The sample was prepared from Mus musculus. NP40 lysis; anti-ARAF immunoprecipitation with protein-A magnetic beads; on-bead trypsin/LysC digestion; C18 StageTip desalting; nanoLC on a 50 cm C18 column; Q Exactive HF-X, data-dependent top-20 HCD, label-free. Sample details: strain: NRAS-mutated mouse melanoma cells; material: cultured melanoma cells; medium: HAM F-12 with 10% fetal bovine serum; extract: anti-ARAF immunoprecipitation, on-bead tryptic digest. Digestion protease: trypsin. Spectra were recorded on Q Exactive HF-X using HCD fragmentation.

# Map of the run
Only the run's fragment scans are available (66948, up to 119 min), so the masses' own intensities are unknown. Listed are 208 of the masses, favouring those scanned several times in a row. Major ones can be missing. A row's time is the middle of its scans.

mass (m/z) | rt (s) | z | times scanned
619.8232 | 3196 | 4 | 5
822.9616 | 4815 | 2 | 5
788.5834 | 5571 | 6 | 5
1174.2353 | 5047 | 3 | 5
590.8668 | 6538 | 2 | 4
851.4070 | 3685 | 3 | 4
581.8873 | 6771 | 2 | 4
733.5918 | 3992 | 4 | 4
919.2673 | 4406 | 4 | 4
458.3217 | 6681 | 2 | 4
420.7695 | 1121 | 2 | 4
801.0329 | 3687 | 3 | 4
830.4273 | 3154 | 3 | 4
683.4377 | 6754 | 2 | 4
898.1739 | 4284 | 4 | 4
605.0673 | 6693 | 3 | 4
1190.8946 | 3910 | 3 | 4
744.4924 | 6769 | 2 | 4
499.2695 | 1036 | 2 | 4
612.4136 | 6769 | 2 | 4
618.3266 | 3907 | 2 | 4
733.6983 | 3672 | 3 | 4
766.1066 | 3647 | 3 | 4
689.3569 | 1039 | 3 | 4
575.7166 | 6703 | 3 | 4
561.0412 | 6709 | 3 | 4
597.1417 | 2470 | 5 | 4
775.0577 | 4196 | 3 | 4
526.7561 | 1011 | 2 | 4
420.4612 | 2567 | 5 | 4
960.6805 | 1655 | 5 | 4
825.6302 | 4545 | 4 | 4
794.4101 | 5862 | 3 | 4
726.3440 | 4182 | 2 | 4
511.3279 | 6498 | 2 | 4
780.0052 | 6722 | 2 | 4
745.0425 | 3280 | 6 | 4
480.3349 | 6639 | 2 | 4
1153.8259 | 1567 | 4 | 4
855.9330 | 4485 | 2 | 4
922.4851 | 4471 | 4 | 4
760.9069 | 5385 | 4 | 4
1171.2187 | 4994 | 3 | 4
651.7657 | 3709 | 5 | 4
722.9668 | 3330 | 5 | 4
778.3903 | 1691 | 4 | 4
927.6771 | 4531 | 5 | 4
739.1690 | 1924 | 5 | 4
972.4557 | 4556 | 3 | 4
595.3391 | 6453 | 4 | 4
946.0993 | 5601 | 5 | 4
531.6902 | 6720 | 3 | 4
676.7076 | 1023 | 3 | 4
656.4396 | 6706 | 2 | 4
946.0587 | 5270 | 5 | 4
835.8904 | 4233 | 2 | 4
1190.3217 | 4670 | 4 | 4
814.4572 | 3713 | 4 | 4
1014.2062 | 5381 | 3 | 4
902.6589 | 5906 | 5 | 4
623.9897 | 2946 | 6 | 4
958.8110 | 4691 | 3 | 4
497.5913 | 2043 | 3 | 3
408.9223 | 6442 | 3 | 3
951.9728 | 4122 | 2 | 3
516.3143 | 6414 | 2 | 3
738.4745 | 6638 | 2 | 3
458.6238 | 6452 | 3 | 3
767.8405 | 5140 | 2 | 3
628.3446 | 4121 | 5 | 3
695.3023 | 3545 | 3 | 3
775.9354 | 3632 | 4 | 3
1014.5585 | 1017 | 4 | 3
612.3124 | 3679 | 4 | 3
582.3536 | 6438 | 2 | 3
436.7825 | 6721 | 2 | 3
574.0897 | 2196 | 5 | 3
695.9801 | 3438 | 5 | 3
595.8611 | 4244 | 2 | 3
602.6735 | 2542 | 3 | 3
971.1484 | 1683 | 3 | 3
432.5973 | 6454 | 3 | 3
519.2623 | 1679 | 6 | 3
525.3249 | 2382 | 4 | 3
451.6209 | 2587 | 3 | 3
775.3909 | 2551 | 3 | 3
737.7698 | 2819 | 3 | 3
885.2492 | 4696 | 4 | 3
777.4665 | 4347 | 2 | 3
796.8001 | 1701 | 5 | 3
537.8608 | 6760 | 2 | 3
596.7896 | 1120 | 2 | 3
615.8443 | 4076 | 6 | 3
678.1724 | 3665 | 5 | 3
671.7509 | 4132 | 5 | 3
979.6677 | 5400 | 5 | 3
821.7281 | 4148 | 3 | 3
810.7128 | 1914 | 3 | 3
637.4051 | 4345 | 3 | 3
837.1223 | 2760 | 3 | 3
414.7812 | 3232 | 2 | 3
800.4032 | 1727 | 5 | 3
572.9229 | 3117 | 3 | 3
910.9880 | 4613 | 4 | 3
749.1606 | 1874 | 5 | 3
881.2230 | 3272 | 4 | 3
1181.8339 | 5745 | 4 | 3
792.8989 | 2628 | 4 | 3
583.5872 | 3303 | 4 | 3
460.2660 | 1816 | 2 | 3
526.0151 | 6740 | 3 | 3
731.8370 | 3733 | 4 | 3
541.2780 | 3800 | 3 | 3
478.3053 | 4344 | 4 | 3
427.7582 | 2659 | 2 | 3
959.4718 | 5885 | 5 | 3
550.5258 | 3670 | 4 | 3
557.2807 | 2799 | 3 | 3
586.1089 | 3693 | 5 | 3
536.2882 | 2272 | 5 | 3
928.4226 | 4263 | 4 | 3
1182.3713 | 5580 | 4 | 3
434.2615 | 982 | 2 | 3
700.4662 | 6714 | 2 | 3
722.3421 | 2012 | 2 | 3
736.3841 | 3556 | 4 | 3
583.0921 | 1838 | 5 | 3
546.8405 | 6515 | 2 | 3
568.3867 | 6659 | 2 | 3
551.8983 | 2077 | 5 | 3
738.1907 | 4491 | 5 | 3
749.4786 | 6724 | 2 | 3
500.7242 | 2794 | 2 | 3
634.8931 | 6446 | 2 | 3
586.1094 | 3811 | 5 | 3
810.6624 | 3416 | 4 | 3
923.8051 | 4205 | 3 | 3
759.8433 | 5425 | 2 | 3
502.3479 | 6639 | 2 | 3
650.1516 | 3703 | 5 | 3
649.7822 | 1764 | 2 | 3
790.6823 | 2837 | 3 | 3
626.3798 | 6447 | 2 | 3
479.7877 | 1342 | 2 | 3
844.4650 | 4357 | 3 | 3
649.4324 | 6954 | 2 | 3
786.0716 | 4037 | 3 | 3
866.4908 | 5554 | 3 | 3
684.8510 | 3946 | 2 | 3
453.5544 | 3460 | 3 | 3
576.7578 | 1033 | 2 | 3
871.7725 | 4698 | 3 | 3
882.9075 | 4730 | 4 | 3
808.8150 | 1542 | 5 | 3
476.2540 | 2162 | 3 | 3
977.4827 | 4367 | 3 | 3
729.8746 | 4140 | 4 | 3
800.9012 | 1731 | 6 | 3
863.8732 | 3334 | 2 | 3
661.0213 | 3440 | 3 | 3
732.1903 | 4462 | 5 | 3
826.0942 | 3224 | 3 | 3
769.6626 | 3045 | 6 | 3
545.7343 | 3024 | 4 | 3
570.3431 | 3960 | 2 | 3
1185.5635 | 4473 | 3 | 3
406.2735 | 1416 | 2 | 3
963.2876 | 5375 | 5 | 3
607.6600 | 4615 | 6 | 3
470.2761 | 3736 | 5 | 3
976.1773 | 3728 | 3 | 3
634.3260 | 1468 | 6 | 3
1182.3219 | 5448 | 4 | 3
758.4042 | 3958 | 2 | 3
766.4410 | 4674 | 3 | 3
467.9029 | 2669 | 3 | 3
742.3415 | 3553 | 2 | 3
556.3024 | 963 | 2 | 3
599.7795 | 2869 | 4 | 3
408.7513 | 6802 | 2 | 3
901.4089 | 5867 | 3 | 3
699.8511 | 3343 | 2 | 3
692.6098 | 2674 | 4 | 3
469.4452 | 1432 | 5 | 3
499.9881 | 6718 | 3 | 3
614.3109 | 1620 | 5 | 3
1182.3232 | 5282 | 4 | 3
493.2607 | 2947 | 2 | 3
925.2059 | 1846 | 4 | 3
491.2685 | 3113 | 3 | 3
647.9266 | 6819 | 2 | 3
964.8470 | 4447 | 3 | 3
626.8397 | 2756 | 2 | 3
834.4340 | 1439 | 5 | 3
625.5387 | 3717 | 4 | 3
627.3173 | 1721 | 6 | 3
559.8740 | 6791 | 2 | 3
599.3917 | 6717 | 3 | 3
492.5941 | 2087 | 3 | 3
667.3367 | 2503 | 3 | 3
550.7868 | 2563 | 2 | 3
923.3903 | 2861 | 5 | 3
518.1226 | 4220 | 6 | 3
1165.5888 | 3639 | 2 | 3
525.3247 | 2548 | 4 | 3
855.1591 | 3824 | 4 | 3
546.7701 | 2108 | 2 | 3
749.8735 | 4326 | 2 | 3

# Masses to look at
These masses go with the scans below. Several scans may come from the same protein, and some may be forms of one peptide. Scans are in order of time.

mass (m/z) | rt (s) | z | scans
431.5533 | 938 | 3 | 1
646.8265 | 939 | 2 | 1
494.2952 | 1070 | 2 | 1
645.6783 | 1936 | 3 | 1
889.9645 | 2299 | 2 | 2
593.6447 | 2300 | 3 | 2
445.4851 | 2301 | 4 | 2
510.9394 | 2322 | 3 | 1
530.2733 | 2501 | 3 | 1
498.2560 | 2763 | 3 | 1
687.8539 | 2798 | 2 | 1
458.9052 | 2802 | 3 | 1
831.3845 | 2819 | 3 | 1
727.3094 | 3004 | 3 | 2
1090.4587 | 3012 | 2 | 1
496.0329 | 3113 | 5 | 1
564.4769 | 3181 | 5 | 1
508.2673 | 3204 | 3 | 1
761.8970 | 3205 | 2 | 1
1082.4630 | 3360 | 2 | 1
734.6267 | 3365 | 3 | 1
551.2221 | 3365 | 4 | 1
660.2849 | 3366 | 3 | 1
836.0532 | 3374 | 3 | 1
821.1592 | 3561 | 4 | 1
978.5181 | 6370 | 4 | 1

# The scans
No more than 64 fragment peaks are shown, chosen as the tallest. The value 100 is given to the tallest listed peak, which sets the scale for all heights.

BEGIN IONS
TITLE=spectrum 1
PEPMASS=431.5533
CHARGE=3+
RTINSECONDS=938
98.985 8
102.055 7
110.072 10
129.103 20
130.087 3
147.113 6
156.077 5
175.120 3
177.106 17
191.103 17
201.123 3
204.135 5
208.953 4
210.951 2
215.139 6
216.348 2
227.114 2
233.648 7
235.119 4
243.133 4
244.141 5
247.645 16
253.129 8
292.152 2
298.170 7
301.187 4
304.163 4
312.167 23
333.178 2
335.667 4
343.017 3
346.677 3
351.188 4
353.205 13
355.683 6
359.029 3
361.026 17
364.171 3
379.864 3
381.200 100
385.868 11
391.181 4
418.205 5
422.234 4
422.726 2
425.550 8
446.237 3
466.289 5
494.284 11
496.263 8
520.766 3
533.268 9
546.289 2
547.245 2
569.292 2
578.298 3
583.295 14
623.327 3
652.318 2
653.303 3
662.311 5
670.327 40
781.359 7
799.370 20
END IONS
Possible identities:
- RSHLESSSRPH, probability 0.99
From: Uridine-cytidine kinase 1 (Uck1, P52623)
Interpreted peaks: 156.077 -> y1+; 253.129 -> y2+; 496.263 -> y4+; 583.295 -> y5+; 292.152 -> y5++; 670.327 -> y6+; 335.667 -> y6++; 799.370 -> y7+; 244.141 -> b2+; 381.200 -> b3+; 191.103 -> b3++; 494.284 -> b4+; 247.645 -> b4++; 623.327 -> b5+; 312.167 -> b5++; 355.683 -> b6++; 520.766 -> b9++; 569.292 -> b10++; 235.119 -> y2-H2O+; 652.318 -> y6-H2O+; 653.303 -> y6-NH3+; 781.359 -> y7-H2O+; 391.181 -> y7-H2O++; 227.114 -> b2-NH3+; 364.171 -> b3-NH3+; 346.677 -> b6-H2O++; 353.205 -> a3+; 466.289 -> a4+; 425.550 -> prec-H2O+++; 215.139 -> int LE-CO; 243.133 -> int LE; 418.205 -> int SSSR; 102.055 -> Imm-E; 110.072 -> Imm-H

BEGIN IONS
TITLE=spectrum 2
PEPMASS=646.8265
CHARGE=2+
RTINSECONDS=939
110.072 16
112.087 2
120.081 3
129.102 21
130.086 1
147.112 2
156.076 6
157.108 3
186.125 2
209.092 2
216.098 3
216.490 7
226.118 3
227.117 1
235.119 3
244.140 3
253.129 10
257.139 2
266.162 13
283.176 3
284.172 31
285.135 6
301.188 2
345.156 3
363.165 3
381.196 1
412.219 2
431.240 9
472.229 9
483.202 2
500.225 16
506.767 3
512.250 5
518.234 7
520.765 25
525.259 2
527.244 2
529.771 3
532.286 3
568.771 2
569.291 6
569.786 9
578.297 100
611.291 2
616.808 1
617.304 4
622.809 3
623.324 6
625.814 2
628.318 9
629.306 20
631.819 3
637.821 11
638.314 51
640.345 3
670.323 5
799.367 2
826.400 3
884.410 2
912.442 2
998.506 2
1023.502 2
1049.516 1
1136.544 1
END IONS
The same neutral mass as scan 1, in a different charge state and at about the same time. The peaks in common include scan 1's b3+, b5+, b9++, b10++, y1+, y2+, y6+ and y7+.
Possible identities:
- RSHLESSSRPH, probability 0.99
From: Uridine-cytidine kinase 1 (Uck1, P52623)
Interpreted peaks: 156.076 -> y1+; 253.129 -> y2+; 670.323 -> y6+; 799.367 -> y7+; 912.442 -> y8+; 1049.516 -> y9+; 525.259 -> y9++; 1136.544 -> y10+; 568.771 -> y10++; 244.140 -> b2+; 381.196 -> b3+; 623.324 -> b5+; 884.410 -> b8+; 520.765 -> b9++; 569.291 -> b10++; 235.119 -> y2-H2O+; 227.117 -> b2-NH3+; 1023.502 -> b9-NH3+; 512.250 -> b9-NH3++; 637.821 -> prec-H2O++; 638.314 -> prec-NH3++; 110.072 -> Imm-H; 112.087 -> Imm-R-NH3

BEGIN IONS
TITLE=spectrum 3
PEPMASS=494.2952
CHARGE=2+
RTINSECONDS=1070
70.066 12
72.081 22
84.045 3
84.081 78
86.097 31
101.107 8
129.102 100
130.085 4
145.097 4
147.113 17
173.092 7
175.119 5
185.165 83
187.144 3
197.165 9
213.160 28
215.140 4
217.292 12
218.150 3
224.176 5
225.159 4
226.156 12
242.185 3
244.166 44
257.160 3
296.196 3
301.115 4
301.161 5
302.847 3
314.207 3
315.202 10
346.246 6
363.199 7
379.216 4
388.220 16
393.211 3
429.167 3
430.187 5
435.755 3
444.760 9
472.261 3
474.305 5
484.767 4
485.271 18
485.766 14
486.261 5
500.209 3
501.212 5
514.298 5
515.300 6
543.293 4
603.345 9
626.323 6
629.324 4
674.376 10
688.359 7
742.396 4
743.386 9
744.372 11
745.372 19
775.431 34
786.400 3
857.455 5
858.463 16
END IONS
Possible identities:
- VLTAEQKAK, probability 0.99
From: Uridine-cytidine kinase 1 (Uck1, P52623)
Interpreted peaks: 147.113 -> y1+; 218.150 -> y2+; 346.246 -> y3+; 474.305 -> y4+; 603.345 -> y5+; 775.431 -> y7+; 388.220 -> y7++; 444.760 -> y8++; 213.160 -> b2+; 314.207 -> b3+; 129.102 -> y1-H2O+; 130.085 -> y1-NH3+; 379.216 -> y7-H2O++; 435.755 -> y8-H2O++; 296.196 -> b3-H2O+; 185.165 -> a2+; 72.081 -> Imm-V; 84.045 -> Imm-E-H2O; 84.081 -> Imm-K-NH3; 86.097 -> Imm-L/I; 101.107 -> Imm-K

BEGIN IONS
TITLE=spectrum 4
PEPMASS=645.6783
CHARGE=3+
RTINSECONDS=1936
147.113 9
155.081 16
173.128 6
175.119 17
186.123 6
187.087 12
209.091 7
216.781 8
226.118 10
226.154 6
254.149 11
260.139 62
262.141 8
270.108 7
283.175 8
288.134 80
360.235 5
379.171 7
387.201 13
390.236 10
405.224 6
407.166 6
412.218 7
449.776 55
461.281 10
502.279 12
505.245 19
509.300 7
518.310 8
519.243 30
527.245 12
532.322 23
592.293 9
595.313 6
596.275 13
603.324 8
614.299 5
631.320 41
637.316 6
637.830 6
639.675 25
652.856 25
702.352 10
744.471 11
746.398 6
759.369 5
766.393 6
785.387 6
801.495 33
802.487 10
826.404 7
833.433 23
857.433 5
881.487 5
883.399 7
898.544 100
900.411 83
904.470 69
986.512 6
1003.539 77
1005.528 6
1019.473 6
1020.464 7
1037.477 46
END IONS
Possible identities:
- RTFPEPGDHPGVLATGKR, probability 0.99
From: Uridine-cytidine kinase 1 (Uck1, P52623)
Interpreted peaks: 175.119 -> y1+; 360.235 -> y3+; 461.281 -> y4+; 532.322 -> y5+; 744.471 -> y7+; 801.495 -> y8+; 898.544 -> y9+; 449.776 -> y9++; 518.310 -> y10++; 652.856 -> y13++; 405.224 -> b3+; 502.279 -> b4+; 631.320 -> b5+; 785.387 -> b7+; 900.411 -> b8+; 1037.477 -> b9+; 519.243 -> b9++; 596.275 -> b11++; 702.352 -> b13++; 509.300 -> y10-H2O++; 614.299 -> b5-NH3+; 883.399 -> b8-NH3+; 1019.473 -> b9-H2O+; 603.324 -> a5+; 639.675 -> prec-H2O+++; 155.081 -> int PG; 186.123 -> int GK; 254.149 -> int PGV; 270.108 -> int PGD; 407.166 -> int PGDH
Likely co-fragmented peptide: TWVASNEIKDK/2 at m/z 645.84, with 147.113 -> y1+; 262.141 -> y2+; 288.134 -> b2+; 387.201 -> b3+; 390.236 -> y3+; 746.398 -> y6+; 833.433 -> y7+; 904.470 -> y8+; 1003.539 -> y9+

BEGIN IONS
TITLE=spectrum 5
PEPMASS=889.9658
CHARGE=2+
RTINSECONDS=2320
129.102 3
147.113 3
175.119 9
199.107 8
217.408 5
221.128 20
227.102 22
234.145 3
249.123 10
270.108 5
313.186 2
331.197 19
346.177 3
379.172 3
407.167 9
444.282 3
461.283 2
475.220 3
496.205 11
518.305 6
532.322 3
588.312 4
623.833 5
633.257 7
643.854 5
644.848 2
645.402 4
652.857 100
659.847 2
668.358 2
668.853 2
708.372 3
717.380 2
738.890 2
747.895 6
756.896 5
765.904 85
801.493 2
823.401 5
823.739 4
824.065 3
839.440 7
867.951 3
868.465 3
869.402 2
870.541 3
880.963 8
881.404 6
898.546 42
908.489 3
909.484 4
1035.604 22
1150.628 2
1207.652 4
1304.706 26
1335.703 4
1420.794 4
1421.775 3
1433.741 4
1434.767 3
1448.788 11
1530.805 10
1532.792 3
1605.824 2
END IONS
Against scan 4, the neutral mass is about 156.10 Da lighter. The peaks in common include scan 4's y1+, y4+, y5+, y8+, y9+, y10++ and y13++. Moved by the same mass: that scan's b3+ to 249.123 (b2+ here), b4+ to 346.177 (b3+ here), b5+ to 475.220 (b4+ here).
Possible identities:
- TFPEPGDHPGVLATGKR, probability 0.99
From: Uridine-cytidine kinase 1 (Uck1, P52623)
Interpreted peaks: 175.119 -> y1+; 461.283 -> y4+; 532.322 -> y5+; 645.402 -> y6+; 801.493 -> y8+; 898.546 -> y9+; 1035.604 -> y10+; 518.305 -> y10++; 1150.628 -> y11+; 1207.652 -> y12+; 1304.706 -> y13+; 652.857 -> y13++; 1433.741 -> y14+; 717.380 -> y14++; 1530.805 -> y15+; 765.904 -> y15++; 839.440 -> y16++; 249.123 -> b2+; 346.177 -> b3+; 475.220 -> b4+; 643.854 -> y13-H2O++; 708.372 -> y14-H2O++; 756.896 -> y15-H2O++; 221.128 -> a2+; 880.963 -> prec-H2O++; 199.107 -> int PE-CO; 227.102 -> int PE; 270.108 -> int PGD; 407.167 -> int PGDH; 496.205 -> int PEPGD
Likely co-fragmented peptide: ATPRPTPVNSATAALPSK/2 at m/z 889.99, with 147.113 -> y1+; 234.145 -> y2+; 331.197 -> y3+; 444.282 -> y4+; 1335.703 -> b14+; 1448.788 -> b15+

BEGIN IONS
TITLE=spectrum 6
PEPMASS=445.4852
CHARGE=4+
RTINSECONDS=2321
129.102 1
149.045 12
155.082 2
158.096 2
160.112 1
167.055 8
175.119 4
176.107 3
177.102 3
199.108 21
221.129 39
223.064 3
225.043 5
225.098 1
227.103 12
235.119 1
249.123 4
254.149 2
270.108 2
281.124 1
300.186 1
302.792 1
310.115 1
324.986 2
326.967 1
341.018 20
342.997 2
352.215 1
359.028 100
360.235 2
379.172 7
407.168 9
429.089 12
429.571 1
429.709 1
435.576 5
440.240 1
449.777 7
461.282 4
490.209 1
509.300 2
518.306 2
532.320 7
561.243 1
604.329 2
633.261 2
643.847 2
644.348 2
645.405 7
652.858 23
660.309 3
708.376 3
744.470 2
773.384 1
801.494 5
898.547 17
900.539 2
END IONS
Same neutral mass as scan 5, at another charge and at about the same time. Shared peaks include that scan's y1+, y4+, y5+, y6+, y8+, y9+, y10++ and y13++.
Possible identities:
- TFPEPGDHPGVLATGKR, probability 0.99
From: Uridine-cytidine kinase 1 (Uck1, P52623)
Interpreted peaks: 175.119 -> y1+; 360.235 -> y3+; 461.282 -> y4+; 532.320 -> y5+; 645.405 -> y6+; 744.470 -> y7+; 801.494 -> y8+; 898.547 -> y9+; 449.777 -> y9++; 300.186 -> y9+++; 518.306 -> y10++; 604.329 -> y12++; 652.858 -> y13++; 435.576 -> y13+++; 249.123 -> b2+; 509.300 -> y10-H2O++; 643.847 -> y13-H2O++; 644.348 -> y13-NH3++; 708.376 -> y14-H2O++; 221.129 -> a2+; 254.149 -> int PGV; 270.108 -> int PGD; 310.115 -> int GDH; 407.168 -> int PGDH; 561.243 -> int PGDHPG; 633.261 -> int PEPGDH

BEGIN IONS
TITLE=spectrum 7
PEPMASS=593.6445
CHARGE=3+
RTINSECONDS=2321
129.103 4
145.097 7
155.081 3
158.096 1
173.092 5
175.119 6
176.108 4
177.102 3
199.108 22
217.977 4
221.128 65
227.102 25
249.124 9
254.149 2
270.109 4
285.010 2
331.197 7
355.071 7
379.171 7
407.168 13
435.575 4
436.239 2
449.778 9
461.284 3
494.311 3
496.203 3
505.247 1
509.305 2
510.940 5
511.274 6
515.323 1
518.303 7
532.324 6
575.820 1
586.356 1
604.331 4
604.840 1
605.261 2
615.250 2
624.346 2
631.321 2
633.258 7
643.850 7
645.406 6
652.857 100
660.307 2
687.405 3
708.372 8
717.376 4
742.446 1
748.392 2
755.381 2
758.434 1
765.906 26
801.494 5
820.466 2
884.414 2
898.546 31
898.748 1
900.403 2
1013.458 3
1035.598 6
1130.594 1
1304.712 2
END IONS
Same neutral mass as scan 6, in a different charge state and at about the same time. The peaks in common include that scan's y5+, y6+, y8+, y9+, y9++, y10++, y12++ and y13++.
Possible identities:
- TFPEPGDHPGVLATGKR, probability 0.99
From: Uridine-cytidine kinase 1 (Uck1, P52623)
Interpreted peaks: 175.119 -> y1+; 461.284 -> y4+; 532.324 -> y5+; 645.406 -> y6+; 801.494 -> y8+; 898.546 -> y9+; 449.778 -> y9++; 1035.598 -> y10+; 518.303 -> y10++; 575.820 -> y11++; 604.331 -> y12++; 1304.712 -> y13+; 652.857 -> y13++; 717.376 -> y14++; 765.906 -> y15++; 510.940 -> y15+++; 249.124 -> b2+; 509.305 -> y10-H2O++; 643.850 -> y13-H2O++; 708.372 -> y14-H2O++; 221.128 -> a2+; 155.081 -> int PG; 199.108 -> int PE-CO; 227.102 -> int PE; 254.149 -> int PGV; 270.109 -> int PGD; 407.168 -> int PGDH; 496.203 -> int PEPGD; 633.258 -> int PEPGDH; 511.274 -> y15+++ M+1
Likely co-fragmented peptide: ATPRPTPVNSATAALPSK/3 at m/z 593.66, with 173.092 -> b2+; 331.197 -> y3+; 515.323 -> y5+; 586.356 -> y6+; 624.346 -> b6+; 687.405 -> y7+; 820.466 -> b8+

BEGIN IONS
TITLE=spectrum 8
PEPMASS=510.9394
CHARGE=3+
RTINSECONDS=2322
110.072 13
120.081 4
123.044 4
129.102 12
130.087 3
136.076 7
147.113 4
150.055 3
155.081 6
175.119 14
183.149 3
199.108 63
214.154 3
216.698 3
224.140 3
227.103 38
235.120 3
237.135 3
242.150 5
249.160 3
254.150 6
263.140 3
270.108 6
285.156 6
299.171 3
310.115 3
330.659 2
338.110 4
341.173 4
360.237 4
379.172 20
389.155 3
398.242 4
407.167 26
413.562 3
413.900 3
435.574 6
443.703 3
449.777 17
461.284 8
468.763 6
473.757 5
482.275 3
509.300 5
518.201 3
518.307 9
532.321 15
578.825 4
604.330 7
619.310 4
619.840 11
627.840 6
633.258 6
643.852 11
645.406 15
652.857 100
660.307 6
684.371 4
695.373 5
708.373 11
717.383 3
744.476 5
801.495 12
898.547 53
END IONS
Relative to scan 7, this peptide measures about 248.12 Da lighter. Shared peaks include that scan's y6+, y8+, y9+, y9++, y10++, y12++, y13++ and y14++.
Possible identities:
- PEPGDHPGVLATGKR, probability 0.99
From: Uridine-cytidine kinase 1 (Uck1, P52623)
Interpreted peaks: 175.119 -> y1+; 360.237 -> y3+; 461.284 -> y4+; 532.321 -> y5+; 645.406 -> y6+; 744.476 -> y7+; 801.495 -> y8+; 898.547 -> y9+; 449.777 -> y9++; 518.307 -> y10++; 604.330 -> y12++; 652.857 -> y13++; 435.574 -> y13+++; 717.383 -> y14++; 227.103 -> b2+; 633.258 -> b6+; 443.703 -> b9++; 509.300 -> y10-H2O++; 643.852 -> y13-H2O++; 708.373 -> y14-H2O++; 199.108 -> a2+; 155.081 -> int PG; 235.120 -> int HP; 254.150 -> int PGV; 270.108 -> int PGD; 310.115 -> int GDH; 407.167 -> int PGDH; 110.072 -> Imm-H

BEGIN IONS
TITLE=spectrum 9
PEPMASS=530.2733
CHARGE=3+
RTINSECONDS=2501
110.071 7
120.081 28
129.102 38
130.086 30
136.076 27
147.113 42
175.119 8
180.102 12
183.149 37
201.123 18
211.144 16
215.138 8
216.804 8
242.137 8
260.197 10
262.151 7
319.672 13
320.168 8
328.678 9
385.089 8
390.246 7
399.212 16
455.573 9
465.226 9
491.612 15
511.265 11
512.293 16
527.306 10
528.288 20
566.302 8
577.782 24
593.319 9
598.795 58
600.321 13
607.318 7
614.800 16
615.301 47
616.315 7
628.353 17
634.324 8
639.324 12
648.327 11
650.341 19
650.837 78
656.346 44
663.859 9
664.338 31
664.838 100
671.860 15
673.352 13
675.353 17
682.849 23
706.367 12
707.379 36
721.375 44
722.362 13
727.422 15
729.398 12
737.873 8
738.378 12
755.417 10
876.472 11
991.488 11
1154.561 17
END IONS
Possible identities:
- IM(ox)ELLGQNEVDRR, probability 0.90
From: Uridine-cytidine kinase 1 (Uck1, P52623)
Interpreted peaks: 175.119 -> y1+; 600.321 -> y10++; 664.838 -> y11++; 738.378 -> y12++; 673.352 -> b6+; 527.306 -> y4-H2O+; 528.288 -> y4-NH3+; 656.346 -> y5-H2O+; 328.678 -> y5-H2O++

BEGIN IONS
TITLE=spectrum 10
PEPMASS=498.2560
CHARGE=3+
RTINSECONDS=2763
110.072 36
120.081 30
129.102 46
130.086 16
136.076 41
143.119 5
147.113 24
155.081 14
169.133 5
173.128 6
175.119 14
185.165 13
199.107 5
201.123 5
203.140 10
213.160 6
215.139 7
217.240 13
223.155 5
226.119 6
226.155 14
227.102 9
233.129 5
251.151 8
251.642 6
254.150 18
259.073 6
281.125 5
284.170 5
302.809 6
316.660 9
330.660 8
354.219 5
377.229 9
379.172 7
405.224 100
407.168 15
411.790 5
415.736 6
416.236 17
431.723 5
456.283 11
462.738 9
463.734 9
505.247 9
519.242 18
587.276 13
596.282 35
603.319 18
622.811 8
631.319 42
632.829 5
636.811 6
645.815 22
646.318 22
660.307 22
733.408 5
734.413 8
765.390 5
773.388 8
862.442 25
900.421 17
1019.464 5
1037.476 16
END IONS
Compared with scan 4, the neutral mass is about 442.27 Da lighter. Recurring here: scan 4's b3+, b5+, b8+, b9+, b9++ and b11++. Shifted by that mass, divided by the ion's charge: that scan's y9+ to 456.283 (y5+ here), y13++ to 431.723 (y9++ here).
Possible identities:
- RTFPEPGDHPGVLA, probability 0.99
From: Uridine-cytidine kinase 1 (Uck1, P52623)
Interpreted peaks: 203.140 -> y2+; 456.283 -> y5+; 765.390 -> y8+; 862.442 -> y9+; 431.723 -> y9++; 405.224 -> b3+; 251.642 -> b4++; 631.319 -> b5+; 900.421 -> b8+; 1037.476 -> b9+; 519.242 -> b9++; 596.282 -> b11++; 645.815 -> b12++; 1019.464 -> b9-H2O+; 587.276 -> b11-H2O++; 636.811 -> b12-H2O++; 377.229 -> a3+; 155.081 -> int PG; 185.165 -> int VL-CO; 199.107 -> int PE-CO; 213.160 -> int VL; 227.102 -> int PE; 254.150 -> int PGV; 407.168 -> int PGDH; 110.072 -> Imm-H; 120.081 -> Imm-F; 646.318 -> b12++ M+1

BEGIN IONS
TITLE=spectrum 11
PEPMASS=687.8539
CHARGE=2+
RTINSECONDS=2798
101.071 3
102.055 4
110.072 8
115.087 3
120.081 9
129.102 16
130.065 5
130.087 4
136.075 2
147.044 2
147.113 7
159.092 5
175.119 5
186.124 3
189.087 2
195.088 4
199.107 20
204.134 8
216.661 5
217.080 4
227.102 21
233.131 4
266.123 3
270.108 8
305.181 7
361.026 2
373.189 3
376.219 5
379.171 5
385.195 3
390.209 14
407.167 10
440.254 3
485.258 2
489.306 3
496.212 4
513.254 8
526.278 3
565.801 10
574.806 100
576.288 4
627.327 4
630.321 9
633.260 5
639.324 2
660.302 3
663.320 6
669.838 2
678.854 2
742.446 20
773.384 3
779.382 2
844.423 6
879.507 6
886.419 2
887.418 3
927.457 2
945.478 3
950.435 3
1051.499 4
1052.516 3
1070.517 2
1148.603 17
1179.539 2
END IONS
Against scan 8, this peptide measures about 156.10 Da lighter. Recurring here: that scan's b2+ and b6+. Moved by the same mass: scan 8's y3+ to 204.134 (y2+ here), y4+ to 305.181 (y3+ here), y5+ to 376.219 (y4+ here), y6+ to 489.306 (y5+ here), y9+ to 742.446 (y8+ here).
Possible identities:
- PEPGDHPGVLATGK, probability 0.99
From: Uridine-cytidine kinase 1 (Uck1, P52623)
Interpreted peaks: 147.113 -> y1+; 204.134 -> y2+; 305.181 -> y3+; 376.219 -> y4+; 489.306 -> y5+; 742.446 -> y8+; 879.507 -> y9+; 440.254 -> y9++; 526.278 -> y11++; 1148.603 -> y12+; 574.806 -> y12++; 639.324 -> y13++; 227.102 -> b2+; 496.212 -> b5+; 633.260 -> b6+; 886.419 -> b9+; 1070.517 -> b11+; 129.102 -> y1-H2O+; 130.087 -> y1-NH3+; 186.124 -> y2-H2O+; 565.801 -> y12-H2O++; 630.321 -> y13-H2O++; 1052.516 -> b11-H2O+; 199.107 -> a2+; 678.854 -> prec-H2O++; 270.108 -> int PGD; 407.167 -> int PGDH; 102.055 -> Imm-E; 110.072 -> Imm-H

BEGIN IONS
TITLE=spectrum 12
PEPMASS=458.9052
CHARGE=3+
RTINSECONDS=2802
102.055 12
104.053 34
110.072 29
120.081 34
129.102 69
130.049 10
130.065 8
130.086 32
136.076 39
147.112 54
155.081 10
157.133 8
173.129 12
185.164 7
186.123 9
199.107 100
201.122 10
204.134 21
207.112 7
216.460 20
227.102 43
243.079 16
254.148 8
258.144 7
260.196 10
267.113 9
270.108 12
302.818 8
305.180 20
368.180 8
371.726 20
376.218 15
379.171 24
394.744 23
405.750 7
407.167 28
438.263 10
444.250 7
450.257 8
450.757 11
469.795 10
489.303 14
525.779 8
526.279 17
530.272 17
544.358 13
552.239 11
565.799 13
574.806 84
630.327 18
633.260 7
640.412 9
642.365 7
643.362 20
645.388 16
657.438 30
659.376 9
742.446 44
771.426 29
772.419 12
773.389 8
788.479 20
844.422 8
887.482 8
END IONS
Same neutral mass as scan 11, at another charge and at about the same time. Shared peaks include scan 11's y1+, y2+, y3+, y4+, y5+, y8+, y11++ and y12++.
Possible identities:
- PEPGDHPGVLATGK, probability 0.99
From: Uridine-cytidine kinase 1 (Uck1, P52623)
Interpreted peaks: 147.112 -> y1+; 204.134 -> y2+; 305.180 -> y3+; 376.218 -> y4+; 489.303 -> y5+; 645.388 -> y7+; 742.446 -> y8+; 371.726 -> y8++; 526.279 -> y11++; 574.806 -> y12++; 227.102 -> b2+; 633.260 -> b6+; 129.102 -> y1-H2O+; 130.086 -> y1-NH3+; 186.123 -> y2-H2O+; 565.799 -> y12-H2O++; 630.327 -> y13-H2O++; 199.107 -> a2+; 155.081 -> int PG; 254.148 -> int PGV; 270.108 -> int PGD; 407.167 -> int PGDH; 102.055 -> Imm-E; 110.072 -> Imm-H

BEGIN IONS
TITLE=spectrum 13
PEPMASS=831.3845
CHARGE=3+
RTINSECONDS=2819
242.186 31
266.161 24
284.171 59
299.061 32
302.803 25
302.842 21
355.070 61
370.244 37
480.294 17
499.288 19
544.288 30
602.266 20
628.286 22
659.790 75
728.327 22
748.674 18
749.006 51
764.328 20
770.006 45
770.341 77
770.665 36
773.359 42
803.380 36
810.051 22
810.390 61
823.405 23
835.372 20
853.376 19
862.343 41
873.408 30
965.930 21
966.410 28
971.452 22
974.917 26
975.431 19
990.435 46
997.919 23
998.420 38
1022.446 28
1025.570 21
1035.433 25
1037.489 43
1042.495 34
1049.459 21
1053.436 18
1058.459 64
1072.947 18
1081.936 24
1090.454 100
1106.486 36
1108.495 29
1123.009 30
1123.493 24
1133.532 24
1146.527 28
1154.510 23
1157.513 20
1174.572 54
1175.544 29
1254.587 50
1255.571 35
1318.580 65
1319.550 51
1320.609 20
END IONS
Possible identities:
- ALKGQYNFDHPDAFDNDLM(ox)HK, probability 0.99
From: Uridine-cytidine kinase 1 (Uck1, P52623)
Interpreted peaks: 284.171 -> y2+; 544.288 -> y4+; 773.359 -> y6+; 1106.486 -> y9+; 1318.580 -> y11+; 659.790 -> y11++; 728.327 -> y12++; 997.919 -> y16++; 1090.454 -> y18++; 1154.510 -> y19++; 770.006 -> y19+++; 370.244 -> b4+; 1037.489 -> b9+; 1174.572 -> b10+; 974.917 -> b17++; 266.161 -> y2-H2O+; 971.452 -> y8-CH4SO+; 1042.495 -> y9-CH4SO+; 1157.513 -> y10-CH4SO+; 602.266 -> y10-H2O++; 1053.436 -> y17-NH3++; 1058.459 -> y18-CH4SO++; 1081.936 -> y18-NH3++; 480.294 -> b5-H2O+; 1254.587 -> b11-NH3+; 965.930 -> b17-H2O++; 966.410 -> b17-NH3++; 1022.446 -> b18-H2O++; 810.051 -> prec-CH4SO+++; 770.341 -> y19+++ M+1; 810.390 -> prec-CH4SO+++ M+1; 998.420 -> y16++ M+1

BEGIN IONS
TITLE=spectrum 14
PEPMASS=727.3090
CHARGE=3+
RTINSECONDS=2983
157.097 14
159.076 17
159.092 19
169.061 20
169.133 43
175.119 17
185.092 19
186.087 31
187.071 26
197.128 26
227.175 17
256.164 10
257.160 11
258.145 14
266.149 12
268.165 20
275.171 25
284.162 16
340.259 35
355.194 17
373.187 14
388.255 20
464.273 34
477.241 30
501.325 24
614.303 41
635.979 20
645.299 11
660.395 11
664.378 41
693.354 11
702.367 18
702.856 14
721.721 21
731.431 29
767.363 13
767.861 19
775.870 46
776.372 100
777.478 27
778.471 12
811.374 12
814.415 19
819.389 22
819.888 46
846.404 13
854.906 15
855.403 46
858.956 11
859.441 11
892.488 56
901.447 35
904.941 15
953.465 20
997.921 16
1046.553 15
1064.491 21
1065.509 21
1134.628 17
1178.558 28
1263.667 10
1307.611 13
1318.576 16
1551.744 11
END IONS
Possible identities:
- GQYNFDHPDAFDNDLM(ox)HK, probability 0.60
From: Uridine-cytidine kinase 1 (Uck1, P52623), if the peptide is right
Interpreted peaks: 1318.576 -> y11+; 997.921 -> y16++; 186.087 -> b2+; 169.061 -> b2-NH3+
Likely co-fragmented peptide: GRHIPVAWENKDIYAAAIR/3 at m/z 727.40, with 175.119 -> y1+; 464.273 -> b4+; 660.395 -> b6+; 664.378 -> y6+; 731.431 -> b7+; 892.488 -> y8+; 1046.553 -> b9+; 1134.628 -> y10+; 1263.667 -> y11+

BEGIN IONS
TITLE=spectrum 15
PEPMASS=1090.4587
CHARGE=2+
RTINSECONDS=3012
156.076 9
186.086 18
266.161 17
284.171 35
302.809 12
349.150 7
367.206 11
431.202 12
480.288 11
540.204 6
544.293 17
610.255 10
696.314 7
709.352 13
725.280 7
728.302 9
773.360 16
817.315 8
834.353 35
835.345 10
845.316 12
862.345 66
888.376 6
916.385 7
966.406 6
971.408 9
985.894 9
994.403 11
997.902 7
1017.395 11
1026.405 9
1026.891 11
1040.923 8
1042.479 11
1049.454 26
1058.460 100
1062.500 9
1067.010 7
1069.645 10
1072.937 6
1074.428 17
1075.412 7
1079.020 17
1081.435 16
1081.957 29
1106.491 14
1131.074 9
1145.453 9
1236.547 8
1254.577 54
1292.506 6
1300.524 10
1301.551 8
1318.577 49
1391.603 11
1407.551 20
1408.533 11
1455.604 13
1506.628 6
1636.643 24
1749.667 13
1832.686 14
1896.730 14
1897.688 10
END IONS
Against scan 13, the neutral mass is about 312.23 Da lighter. The peaks in common include that scan's y2+, y4+, y6+, y9+, y11+ and y16++. Shifted by that mass: scan 13's b10+ to 862.345 (b7+ here).
Possible identities:
- GQYNFDHPDAFDNDLM(ox)HK, probability 0.99
From: Uridine-cytidine kinase 1 (Uck1, P52623)
Interpreted peaks: 284.171 -> y2+; 431.202 -> y3+; 544.293 -> y4+; 773.360 -> y6+; 888.376 -> y7+; 1106.491 -> y9+; 1318.577 -> y11+; 1455.604 -> y12+; 916.385 -> y15++; 997.902 -> y16++; 186.086 -> b2+; 349.150 -> b3+; 610.255 -> b5+; 725.280 -> b6+; 862.345 -> b7+; 1074.428 -> b9+; 1145.453 -> b10+; 1407.551 -> b12+; 1636.643 -> b14+; 1896.730 -> b16+; 1017.395 -> b17++; 266.161 -> y2-H2O+; 367.206 -> y3-CH4SO+; 480.288 -> y4-CH4SO+; 1254.577 -> y11-CH4SO+; 1301.551 -> y11-NH3+; 845.316 -> b7-NH3+; 834.353 -> a7+; 1058.460 -> prec-CH4SO++; 1081.435 -> prec-H2O++; 1081.957 -> prec-NH3++; 540.204 -> int YNFD

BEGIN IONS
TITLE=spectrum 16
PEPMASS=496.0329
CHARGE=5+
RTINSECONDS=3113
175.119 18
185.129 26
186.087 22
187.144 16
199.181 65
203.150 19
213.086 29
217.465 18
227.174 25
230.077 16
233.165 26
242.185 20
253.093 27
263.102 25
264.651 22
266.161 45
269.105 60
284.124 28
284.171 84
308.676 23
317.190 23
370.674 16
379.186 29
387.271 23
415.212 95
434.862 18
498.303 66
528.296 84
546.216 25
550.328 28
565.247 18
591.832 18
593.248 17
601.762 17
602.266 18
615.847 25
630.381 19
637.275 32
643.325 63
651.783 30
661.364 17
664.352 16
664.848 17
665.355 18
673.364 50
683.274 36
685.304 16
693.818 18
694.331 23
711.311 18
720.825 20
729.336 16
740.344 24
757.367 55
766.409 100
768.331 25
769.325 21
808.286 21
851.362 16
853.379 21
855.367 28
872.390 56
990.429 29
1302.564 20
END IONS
Against scan 13, the neutral mass is about 16.00 Da lighter. Shared peaks include that scan's y2+. Moved by the same mass, divided by the ion's charge: scan 13's y4+ to 528.296, y6+ to 757.367, y11+ to 1302.564, y11++ to 651.783.
Possible identities:
- ALKGQYNFDHPDAFDNDLMHK, probability 0.99
From: Uridine-cytidine kinase 1 (Uck1, P52623)
Interpreted peaks: 284.171 -> y2+; 415.212 -> y3+; 528.296 -> y4+; 264.651 -> y4++; 643.325 -> y5+; 757.367 -> y6+; 379.186 -> y6++; 872.390 -> y7+; 1302.564 -> y11+; 651.783 -> y11++; 434.862 -> y11+++; 851.362 -> y14++; 185.129 -> b2+; 498.303 -> b5+; 661.364 -> b6+; 693.818 -> b12++; 729.336 -> b13++; 266.161 -> y2-H2O+; 740.344 -> y6-NH3+; 370.674 -> y6-NH3++; 855.367 -> y7-NH3+; 711.311 -> y12-H2O++; 769.325 -> y13-NH3++; 685.304 -> b12-NH3++; 720.825 -> b13-NH3++; 186.087 -> int GQ; 213.086 -> int PD; 230.077 -> int DN; 242.185 -> int LK; 253.093 -> int DH; 263.102 -> int FD; 269.105 -> int MH; 284.124 -> int PDA; 546.216 -> int PDAFD

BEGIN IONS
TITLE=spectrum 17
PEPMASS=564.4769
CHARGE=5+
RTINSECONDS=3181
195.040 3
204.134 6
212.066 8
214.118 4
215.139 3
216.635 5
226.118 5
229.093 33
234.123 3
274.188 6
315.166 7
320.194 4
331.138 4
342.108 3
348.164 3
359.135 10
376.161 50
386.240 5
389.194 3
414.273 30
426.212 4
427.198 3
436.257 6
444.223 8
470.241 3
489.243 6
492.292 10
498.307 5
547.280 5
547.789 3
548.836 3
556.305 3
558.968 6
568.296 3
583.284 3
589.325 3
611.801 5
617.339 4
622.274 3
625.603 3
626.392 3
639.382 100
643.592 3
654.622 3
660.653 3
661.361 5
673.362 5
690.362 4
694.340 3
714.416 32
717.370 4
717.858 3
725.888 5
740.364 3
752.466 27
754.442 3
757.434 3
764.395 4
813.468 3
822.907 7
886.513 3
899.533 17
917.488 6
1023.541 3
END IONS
Relative to scan 16, the neutral mass is about 342.22 Da heavier. Shared peaks include scan 16's b5+ and b6+. Moved by the same mass, divided by the ion's charge: scan 16's y2+ to 626.392 (y5+ here), y3+ to 757.434 (y6+ here), y11++ to 822.907 (y14++ here).
Possible identities:
- ALKGQYNFDHPDAFDNDLMHKTLK, probability 0.60
From: Uridine-cytidine kinase 1 (Uck1, P52623), if the peptide is right
Interpreted peaks: 626.392 -> y5+; 757.434 -> y6+; 822.907 -> y14++; 498.307 -> b5+; 661.361 -> b6+
Likely co-fragmented peptide: NNFIPQPIGK/2 at m/z 564.31, with 204.134 -> y2+; 229.093 -> b2+; 376.161 -> b3+; 489.243 -> b4+; 639.382 -> y6+; 752.466 -> y7+; 899.533 -> y8+

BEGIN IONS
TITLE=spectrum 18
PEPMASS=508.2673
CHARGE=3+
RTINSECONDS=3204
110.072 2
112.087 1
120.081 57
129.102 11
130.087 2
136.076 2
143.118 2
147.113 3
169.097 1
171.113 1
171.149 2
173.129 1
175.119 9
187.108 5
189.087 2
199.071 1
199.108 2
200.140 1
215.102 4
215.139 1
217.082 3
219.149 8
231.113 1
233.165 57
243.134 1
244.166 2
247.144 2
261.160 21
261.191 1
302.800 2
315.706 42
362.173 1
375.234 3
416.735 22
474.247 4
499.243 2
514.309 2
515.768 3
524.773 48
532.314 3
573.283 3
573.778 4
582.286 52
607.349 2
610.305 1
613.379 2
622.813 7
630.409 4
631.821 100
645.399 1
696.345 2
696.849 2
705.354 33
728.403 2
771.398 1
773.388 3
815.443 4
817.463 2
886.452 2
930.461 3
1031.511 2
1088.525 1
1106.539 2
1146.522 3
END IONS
Possible identities:
- LFVDTDSDVRLSR, probability 0.99
From: Uridine-cytidine kinase 1 (Uck1, P52623)
Interpreted peaks: 175.119 -> y1+; 375.234 -> y3+; 630.409 -> y5+; 315.706 -> y5++; 416.735 -> y7++; 474.247 -> y8++; 524.773 -> y9++; 582.286 -> y10++; 631.821 -> y11++; 705.354 -> y12++; 261.160 -> b2+; 514.309 -> y4-NH3+; 613.379 -> y5-NH3+; 728.403 -> y6-NH3+; 815.443 -> y7-NH3+; 930.461 -> y8-NH3+; 1031.511 -> y9-NH3+; 515.768 -> y9-H2O++; 573.283 -> y10-H2O++; 573.778 -> y10-NH3++; 696.345 -> y12-H2O++; 622.813 -> b11-NH3++; 233.165 -> a2+; 187.108 -> int VD-CO; 189.087 -> int DT-CO; 199.071 -> int DT-H2O; 215.102 -> int VD; 217.082 -> int DT; 219.149 -> int FV-CO; 247.144 -> int FV; 362.173 -> int FVD; 112.087 -> Imm-R-NH3; 120.081 -> Imm-F; 696.849 -> y12-H2O++ M+1

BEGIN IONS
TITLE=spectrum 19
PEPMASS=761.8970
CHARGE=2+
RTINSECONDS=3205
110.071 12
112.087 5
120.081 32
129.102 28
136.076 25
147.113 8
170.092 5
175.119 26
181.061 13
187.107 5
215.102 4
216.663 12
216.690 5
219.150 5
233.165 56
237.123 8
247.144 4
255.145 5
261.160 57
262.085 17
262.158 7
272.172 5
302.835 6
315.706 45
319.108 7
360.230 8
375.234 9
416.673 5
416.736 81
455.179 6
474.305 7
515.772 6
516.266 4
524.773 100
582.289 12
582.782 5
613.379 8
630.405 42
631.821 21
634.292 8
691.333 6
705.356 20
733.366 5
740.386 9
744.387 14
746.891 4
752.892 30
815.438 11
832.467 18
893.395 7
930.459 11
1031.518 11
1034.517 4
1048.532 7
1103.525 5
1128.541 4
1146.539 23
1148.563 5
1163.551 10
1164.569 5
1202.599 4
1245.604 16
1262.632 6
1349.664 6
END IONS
Same neutral mass as scan 18, in a different charge state and at about the same time. Shared peaks include scan 18's y1+, y3+, y5+, y7++, y9++, y10++, y11++ and y12++.
Possible identities:
- LFVDTDSDVRLSR, probability 0.99
From: Uridine-cytidine kinase 1 (Uck1, P52623)
Interpreted peaks: 175.119 -> y1+; 375.234 -> y3+; 630.405 -> y5+; 832.467 -> y7+; 416.736 -> y7++; 1048.532 -> y9+; 524.773 -> y9++; 1163.551 -> y10+; 582.289 -> y10++; 1262.632 -> y11+; 631.821 -> y11++; 705.356 -> y12++; 261.160 -> b2+; 360.230 -> b3+; 691.333 -> b6+; 893.395 -> b8+; 1148.563 -> b10+; 613.379 -> y5-NH3+; 815.438 -> y7-NH3+; 930.459 -> y8-NH3+; 1031.518 -> y9-NH3+; 515.772 -> y9-H2O++; 516.266 -> y9-NH3++; 1146.539 -> y10-NH3+; 1245.604 -> y11-NH3+; 233.165 -> a2+; 752.892 -> prec-H2O++; 187.107 -> int VD-CO; 215.102 -> int VD; 219.150 -> int FV-CO; 247.144 -> int FV; 112.087 -> Imm-R-NH3; 120.081 -> Imm-F

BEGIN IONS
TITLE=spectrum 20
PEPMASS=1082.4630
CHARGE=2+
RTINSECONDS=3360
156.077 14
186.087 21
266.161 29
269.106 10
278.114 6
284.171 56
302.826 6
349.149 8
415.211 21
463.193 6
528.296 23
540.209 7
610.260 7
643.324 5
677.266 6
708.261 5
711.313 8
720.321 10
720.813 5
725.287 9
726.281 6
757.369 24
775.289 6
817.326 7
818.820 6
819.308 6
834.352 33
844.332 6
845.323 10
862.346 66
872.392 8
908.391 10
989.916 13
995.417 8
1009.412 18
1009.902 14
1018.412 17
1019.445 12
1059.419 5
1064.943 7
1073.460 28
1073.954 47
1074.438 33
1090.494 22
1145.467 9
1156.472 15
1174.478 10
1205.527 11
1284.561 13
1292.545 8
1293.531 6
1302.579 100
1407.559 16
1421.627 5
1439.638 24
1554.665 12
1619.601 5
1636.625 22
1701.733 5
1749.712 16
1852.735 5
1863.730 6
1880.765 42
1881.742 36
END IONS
Against scan 15, this peptide measures about 15.99 Da lighter. The peaks in common include scan 15's b3+, b5+, b6+, b7+, b10+, b12+, b14+ and y2+. Shifted by that mass, divided by the ion's charge: that scan's b16+ to 1880.765, b17++ to 1009.412, y3+ to 415.211, y4+ to 528.296, y6+ to 757.369.
Possible identities:
- GQYNFDHPDAFDNDLMHK, probability 0.99
From: Uridine-cytidine kinase 1 (Uck1, P52623)
Interpreted peaks: 284.171 -> y2+; 415.211 -> y3+; 528.296 -> y4+; 643.324 -> y5+; 757.369 -> y6+; 872.392 -> y7+; 1090.494 -> y9+; 1205.527 -> y10+; 1302.579 -> y11+; 1439.638 -> y12+; 720.321 -> y12++; 1554.665 -> y13+; 1701.733 -> y14+; 908.391 -> y15++; 989.916 -> y16++; 186.087 -> b2+; 349.149 -> b3+; 463.193 -> b4+; 610.260 -> b5+; 725.287 -> b6+; 862.346 -> b7+; 1145.467 -> b10+; 1407.559 -> b12+; 1636.625 -> b14+; 818.820 -> b14++; 1749.712 -> b15+; 1880.765 -> b16+; 1009.412 -> b17++; 266.161 -> y2-H2O+; 1284.561 -> y11-H2O+; 1421.627 -> y12-H2O+; 711.313 -> y12-H2O++; 708.261 -> b6-NH3+; 844.332 -> b7-H2O+; 845.323 -> b7-NH3+; 1619.601 -> b14-NH3+; 1863.730 -> b16-NH3+; 834.352 -> a7+; 1073.460 -> prec-H2O++; 1073.954 -> prec-NH3++; 269.106 -> int MH; 278.114 -> int YN; 540.209 -> int YNFD

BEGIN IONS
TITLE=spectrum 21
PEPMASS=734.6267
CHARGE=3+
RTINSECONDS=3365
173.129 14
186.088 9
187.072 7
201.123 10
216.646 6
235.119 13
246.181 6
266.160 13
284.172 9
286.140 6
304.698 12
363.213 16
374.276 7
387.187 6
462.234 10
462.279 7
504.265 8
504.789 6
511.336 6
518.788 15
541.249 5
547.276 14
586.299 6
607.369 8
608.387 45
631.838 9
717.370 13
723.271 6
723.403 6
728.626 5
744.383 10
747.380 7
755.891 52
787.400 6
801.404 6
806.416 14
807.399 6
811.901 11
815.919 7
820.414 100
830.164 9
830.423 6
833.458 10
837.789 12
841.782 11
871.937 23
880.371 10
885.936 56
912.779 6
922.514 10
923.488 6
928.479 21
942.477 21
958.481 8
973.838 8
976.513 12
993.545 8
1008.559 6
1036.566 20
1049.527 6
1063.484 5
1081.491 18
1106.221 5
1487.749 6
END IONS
Possible identities: unassigned

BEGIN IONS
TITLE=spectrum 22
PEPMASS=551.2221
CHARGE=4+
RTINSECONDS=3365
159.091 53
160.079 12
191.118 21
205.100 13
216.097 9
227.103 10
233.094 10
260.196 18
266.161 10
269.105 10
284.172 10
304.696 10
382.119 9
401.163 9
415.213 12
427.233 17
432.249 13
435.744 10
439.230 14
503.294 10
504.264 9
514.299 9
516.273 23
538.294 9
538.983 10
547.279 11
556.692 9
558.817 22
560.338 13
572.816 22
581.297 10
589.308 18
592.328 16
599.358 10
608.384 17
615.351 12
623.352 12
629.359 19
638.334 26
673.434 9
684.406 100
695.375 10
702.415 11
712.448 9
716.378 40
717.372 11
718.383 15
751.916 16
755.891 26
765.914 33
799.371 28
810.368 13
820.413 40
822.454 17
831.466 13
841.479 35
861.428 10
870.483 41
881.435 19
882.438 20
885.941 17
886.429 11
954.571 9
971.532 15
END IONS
Possible identities:
- GQYNFDHPDAFDNDLMHK and a calcium ion in place of two protons (+37.947 Da), position not fixed by the fragments, probability 0.40
From: Uridine-cytidine kinase 1 (Uck1, P52623), if the peptide is right
Interpreted peaks: 284.172 -> y2+; 415.213 -> y3+; 556.692 -> b9++; 266.161 -> y2-H2O+

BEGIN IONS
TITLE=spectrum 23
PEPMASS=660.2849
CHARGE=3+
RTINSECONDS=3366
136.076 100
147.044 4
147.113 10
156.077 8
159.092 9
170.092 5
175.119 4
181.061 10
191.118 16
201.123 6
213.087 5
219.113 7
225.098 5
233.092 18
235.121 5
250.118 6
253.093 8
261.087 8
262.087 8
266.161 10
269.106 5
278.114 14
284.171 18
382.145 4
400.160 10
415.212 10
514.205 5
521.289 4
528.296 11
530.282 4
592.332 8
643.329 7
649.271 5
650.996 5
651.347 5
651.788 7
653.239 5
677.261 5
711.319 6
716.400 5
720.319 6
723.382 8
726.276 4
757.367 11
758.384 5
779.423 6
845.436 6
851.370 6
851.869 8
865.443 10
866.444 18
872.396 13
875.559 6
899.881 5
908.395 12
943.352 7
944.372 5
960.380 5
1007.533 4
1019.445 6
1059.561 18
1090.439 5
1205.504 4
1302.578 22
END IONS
Against scan 20, this peptide measures about 185.08 Da lighter. Shared peaks include scan 20's y4+, y5+, y6+, y7+, y10+, y11+, y12++ and y15++. Shifted by that mass, divided by the ion's charge: that scan's b4+ to 278.114 (b2+ here), b7+ to 677.261 (b5+ here), b10+ to 960.380 (b8+ here), b14++ to 726.276 (b12++ here).
Possible identities:
- YNFDHPDAFDNDLMHK, probability 0.99
From: Uridine-cytidine kinase 1 (Uck1, P52623)
Interpreted peaks: 147.113 -> y1+; 284.171 -> y2+; 415.212 -> y3+; 528.296 -> y4+; 643.329 -> y5+; 757.367 -> y6+; 872.396 -> y7+; 1019.445 -> y8+; 1205.504 -> y10+; 1302.578 -> y11+; 651.788 -> y11++; 720.319 -> y12++; 851.370 -> y14++; 908.395 -> y15++; 278.114 -> b2+; 677.261 -> b5+; 960.380 -> b8+; 726.276 -> b12++; 266.161 -> y2-H2O+; 711.319 -> y12-H2O++; 899.881 -> y15-NH3++; 261.087 -> b2-NH3+; 943.352 -> b8-NH3+; 1090.439 -> b9-NH3+; 250.118 -> a2+; 649.271 -> a5+; 191.118 -> int AF-CO; 213.087 -> int PD; 219.113 -> int AF; 225.098 -> int DH-CO; 235.121 -> int HP; 253.093 -> int DH; 269.106 -> int MH; 400.160 -> int FDH; 514.205 -> int NFDH; 136.076 -> Imm-Y; 851.869 -> y14++ M+1

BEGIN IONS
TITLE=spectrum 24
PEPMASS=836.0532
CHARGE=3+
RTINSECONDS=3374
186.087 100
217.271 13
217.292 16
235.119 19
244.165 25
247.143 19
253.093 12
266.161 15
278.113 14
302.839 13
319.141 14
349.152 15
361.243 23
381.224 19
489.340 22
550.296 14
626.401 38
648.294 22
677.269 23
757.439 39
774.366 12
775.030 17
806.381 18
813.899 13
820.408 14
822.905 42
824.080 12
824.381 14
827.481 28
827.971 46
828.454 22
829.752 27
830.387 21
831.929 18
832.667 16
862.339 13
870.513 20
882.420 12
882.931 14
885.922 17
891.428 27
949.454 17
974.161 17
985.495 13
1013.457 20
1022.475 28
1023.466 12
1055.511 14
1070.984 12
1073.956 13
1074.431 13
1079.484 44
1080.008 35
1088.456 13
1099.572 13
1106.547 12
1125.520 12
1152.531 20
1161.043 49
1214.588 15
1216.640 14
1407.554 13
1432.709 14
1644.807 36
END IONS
Relative to scan 20, this peptide measures about 342.23 Da heavier. Recurring here: that scan's b2+, b3+, b7+ and b12+. Moved by the same mass: scan 20's y2+ to 626.401 (y5+ here), y3+ to 757.439 (y6+ here), y4+ to 870.513 (y7+ here), y6+ to 1099.572 (y9+ here), y9+ to 1432.709 (y12+ here).
Possible identities:
- GQYNFDHPDAFDNDLMHKTLK, probability 0.99
From: Uridine-cytidine kinase 1 (Uck1, P52623)
Interpreted peaks: 361.243 -> y3+; 489.340 -> y4+; 626.401 -> y5+; 757.439 -> y6+; 870.513 -> y7+; 1099.572 -> y9+; 550.296 -> y9++; 1432.709 -> y12+; 774.366 -> y13++; 1644.807 -> y14+; 822.905 -> y14++; 891.428 -> y15++; 1022.475 -> y17++; 1079.484 -> y18++; 1161.043 -> y19++; 186.087 -> b2+; 349.152 -> b3+; 862.339 -> b7+; 1074.431 -> b9+; 1407.554 -> b12+; 813.899 -> y14-H2O++; 882.420 -> y15-H2O++; 882.931 -> y15-NH3++; 1070.984 -> y18-NH3++; 1152.531 -> y19-NH3++; 830.387 -> prec-NH3+++; 235.119 -> int HP; 253.093 -> int DH; 266.161 -> int HK; 278.113 -> int YN

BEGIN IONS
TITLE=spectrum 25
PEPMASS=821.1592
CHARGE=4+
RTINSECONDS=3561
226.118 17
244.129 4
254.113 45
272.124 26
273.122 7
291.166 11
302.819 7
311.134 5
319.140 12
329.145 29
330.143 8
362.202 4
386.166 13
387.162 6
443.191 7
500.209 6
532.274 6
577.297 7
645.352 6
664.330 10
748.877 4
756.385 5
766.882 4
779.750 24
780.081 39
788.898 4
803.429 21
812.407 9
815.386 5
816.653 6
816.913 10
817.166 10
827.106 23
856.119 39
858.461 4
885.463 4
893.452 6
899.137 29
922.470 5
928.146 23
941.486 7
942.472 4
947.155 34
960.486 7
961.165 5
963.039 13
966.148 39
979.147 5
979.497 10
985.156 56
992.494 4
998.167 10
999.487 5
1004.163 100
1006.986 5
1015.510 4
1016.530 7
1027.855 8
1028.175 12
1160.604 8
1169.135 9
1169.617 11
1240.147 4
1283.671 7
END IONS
Possible identities:
- (ac)-ASAGGGGSESAAPEADRPQPRPFLIGVSGGTASGK, probability 0.90
From: Uridine-cytidine kinase 1 (Uck1, P52623)
Interpreted peaks: 291.166 -> y3+; 362.202 -> y4+; 577.297 -> y7+; 664.330 -> y8+; 963.039 -> y19++; 1169.135 -> y23++; 779.750 -> y23+++; 803.429 -> y24+++; 1240.147 -> y25++; 827.106 -> y25+++; 1283.671 -> y26++; 856.119 -> y26+++; 899.137 -> y27+++; 928.146 -> y28+++; 947.155 -> y29+++; 966.148 -> y30+++; 985.156 -> y31+++; 1004.163 -> y32+++; 1027.855 -> y33+++; 272.124 -> b3+; 329.145 -> b4+; 386.166 -> b5+; 443.191 -> b6+; 500.209 -> b7+; 1160.604 -> y23-NH3++; 254.113 -> b3-H2O+; 311.134 -> b4-H2O+; 244.129 -> a3+; 816.653 -> prec-H2O++++; 816.913 -> prec-NH3++++; 226.118 -> int PQ; 273.122 -> int SAGG; 780.081 -> y23+++ M+1; 817.166 -> prec-NH3++++ M+1

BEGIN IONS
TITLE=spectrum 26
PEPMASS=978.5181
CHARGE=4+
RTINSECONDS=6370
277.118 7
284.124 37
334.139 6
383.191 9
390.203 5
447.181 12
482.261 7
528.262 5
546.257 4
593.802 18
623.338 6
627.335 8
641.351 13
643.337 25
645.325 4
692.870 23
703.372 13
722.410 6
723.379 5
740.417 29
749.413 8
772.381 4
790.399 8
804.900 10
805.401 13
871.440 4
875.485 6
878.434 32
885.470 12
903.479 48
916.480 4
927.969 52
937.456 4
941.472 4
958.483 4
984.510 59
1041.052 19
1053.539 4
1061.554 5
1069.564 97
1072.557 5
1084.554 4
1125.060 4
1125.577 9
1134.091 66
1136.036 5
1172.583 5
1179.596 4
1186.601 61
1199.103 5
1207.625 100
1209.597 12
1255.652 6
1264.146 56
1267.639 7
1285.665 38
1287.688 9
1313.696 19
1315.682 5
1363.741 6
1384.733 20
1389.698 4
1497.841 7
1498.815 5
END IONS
Possible identities:
- LPETTVVYPADVVLFEGILVFYTQEIRDMFHLR, probability 0.85
- PLETTVVYPADVVLFEGILVFYTQEIRDMFHLR, probability 0.15
These differ by one swap of neighbours.
From: Uridine-cytidine kinase 1 (Uck1, P52623)
Interpreted peaks for the leading candidate: 703.372 -> y5+; 804.900 -> y12++; 878.434 -> y13++; 927.969 -> y14++; 984.510 -> y15++; 1041.052 -> y16++; 1069.564 -> y17++; 1134.091 -> y18++; 1207.625 -> y19++; 1264.146 -> y20++; 1313.696 -> y21++; 641.351 -> b6+; 740.417 -> b7+; 903.479 -> b8+; 1186.601 -> b11+; 1285.665 -> b12+; 1384.733 -> b13+; 1125.577 -> y18-NH3++; 1199.103 -> y19-NH3++; 1255.652 -> y20-NH3++; 623.338 -> b6-H2O+; 722.410 -> b7-H2O+; 885.470 -> b8-H2O+; 875.485 -> a8+; 277.118 -> int FE; 284.124 -> int PAD; 334.139 -> int FEG; 383.191 -> int PADV; 390.203 -> int LFE; 482.261 -> int PADVV; 528.262 -> int PETTV; 627.335 -> int PETTVV; 805.401 -> y12++ M+1

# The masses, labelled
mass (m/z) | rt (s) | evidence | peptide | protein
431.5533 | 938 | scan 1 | RSHLESSSRPH | Uck1
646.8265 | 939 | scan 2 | RSHLESSSRPH | Uck1
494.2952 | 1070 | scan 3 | VLTAEQKAK | Uck1
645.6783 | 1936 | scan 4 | RTFPEPGDHPGVLATGKR | Uck1
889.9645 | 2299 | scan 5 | TFPEPGDHPGVLATGKR | Uck1
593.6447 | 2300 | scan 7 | TFPEPGDHPGVLATGKR | Uck1
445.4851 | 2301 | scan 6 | TFPEPGDHPGVLATGKR | Uck1
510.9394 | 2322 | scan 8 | PEPGDHPGVLATGKR | Uck1
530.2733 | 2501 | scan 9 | IM(ox)ELLGQNEVDRR | Uck1
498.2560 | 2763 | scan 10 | RTFPEPGDHPGVLA | Uck1
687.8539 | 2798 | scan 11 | PEPGDHPGVLATGK | Uck1
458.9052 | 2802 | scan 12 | PEPGDHPGVLATGK | Uck1
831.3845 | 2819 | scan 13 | ALKGQYNFDHPDAFDNDLM(ox)HK | Uck1
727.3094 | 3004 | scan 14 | GQYNFDHPDAFDNDLM(ox)HK (uncertain) | Uck1, if the peptide is right
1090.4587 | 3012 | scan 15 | GQYNFDHPDAFDNDLM(ox)HK | Uck1
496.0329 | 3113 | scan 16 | ALKGQYNFDHPDAFDNDLMHK | Uck1
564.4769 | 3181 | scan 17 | ALKGQYNFDHPDAFDNDLMHKTLK (uncertain) | Uck1, if the peptide is right
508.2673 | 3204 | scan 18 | LFVDTDSDVRLSR | Uck1
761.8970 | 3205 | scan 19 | LFVDTDSDVRLSR | Uck1
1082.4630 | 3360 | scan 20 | GQYNFDHPDAFDNDLMHK | Uck1
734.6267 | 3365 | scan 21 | unknown | -
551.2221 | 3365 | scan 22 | GQYNFDHPDAFDNDLMHK plus a calcium ion in place of two protons (+37.947 Da), site not determined (only a guess) | Uck1, if the peptide is right
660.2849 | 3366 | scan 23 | YNFDHPDAFDNDLMHK | Uck1
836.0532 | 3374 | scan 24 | GQYNFDHPDAFDNDLMHKTLK | Uck1
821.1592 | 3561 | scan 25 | (ac)-ASAGGGGSESAAPEADRPQPRPFLIGVSGGTASGK | Uck1
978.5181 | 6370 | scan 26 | LPETTVVYPADVVLFEGILVFYTQEIRDMFHLR | Uck1

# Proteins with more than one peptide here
- Scans 1, 2, 3, 4, 5, 6, 7, 8, 9, 10, 11, 12, 13, 15, 16, 18, 19, 20, 23, 24, 25 and 26: 15 peptides of Uridine-cytidine kinase 1 (Uck1, P52623). These scans cover residues 2-36, 43-55, 70-102, 123-168 and 250-277 of its 277 residues. Scans 14, 17 and 22 may belong here too.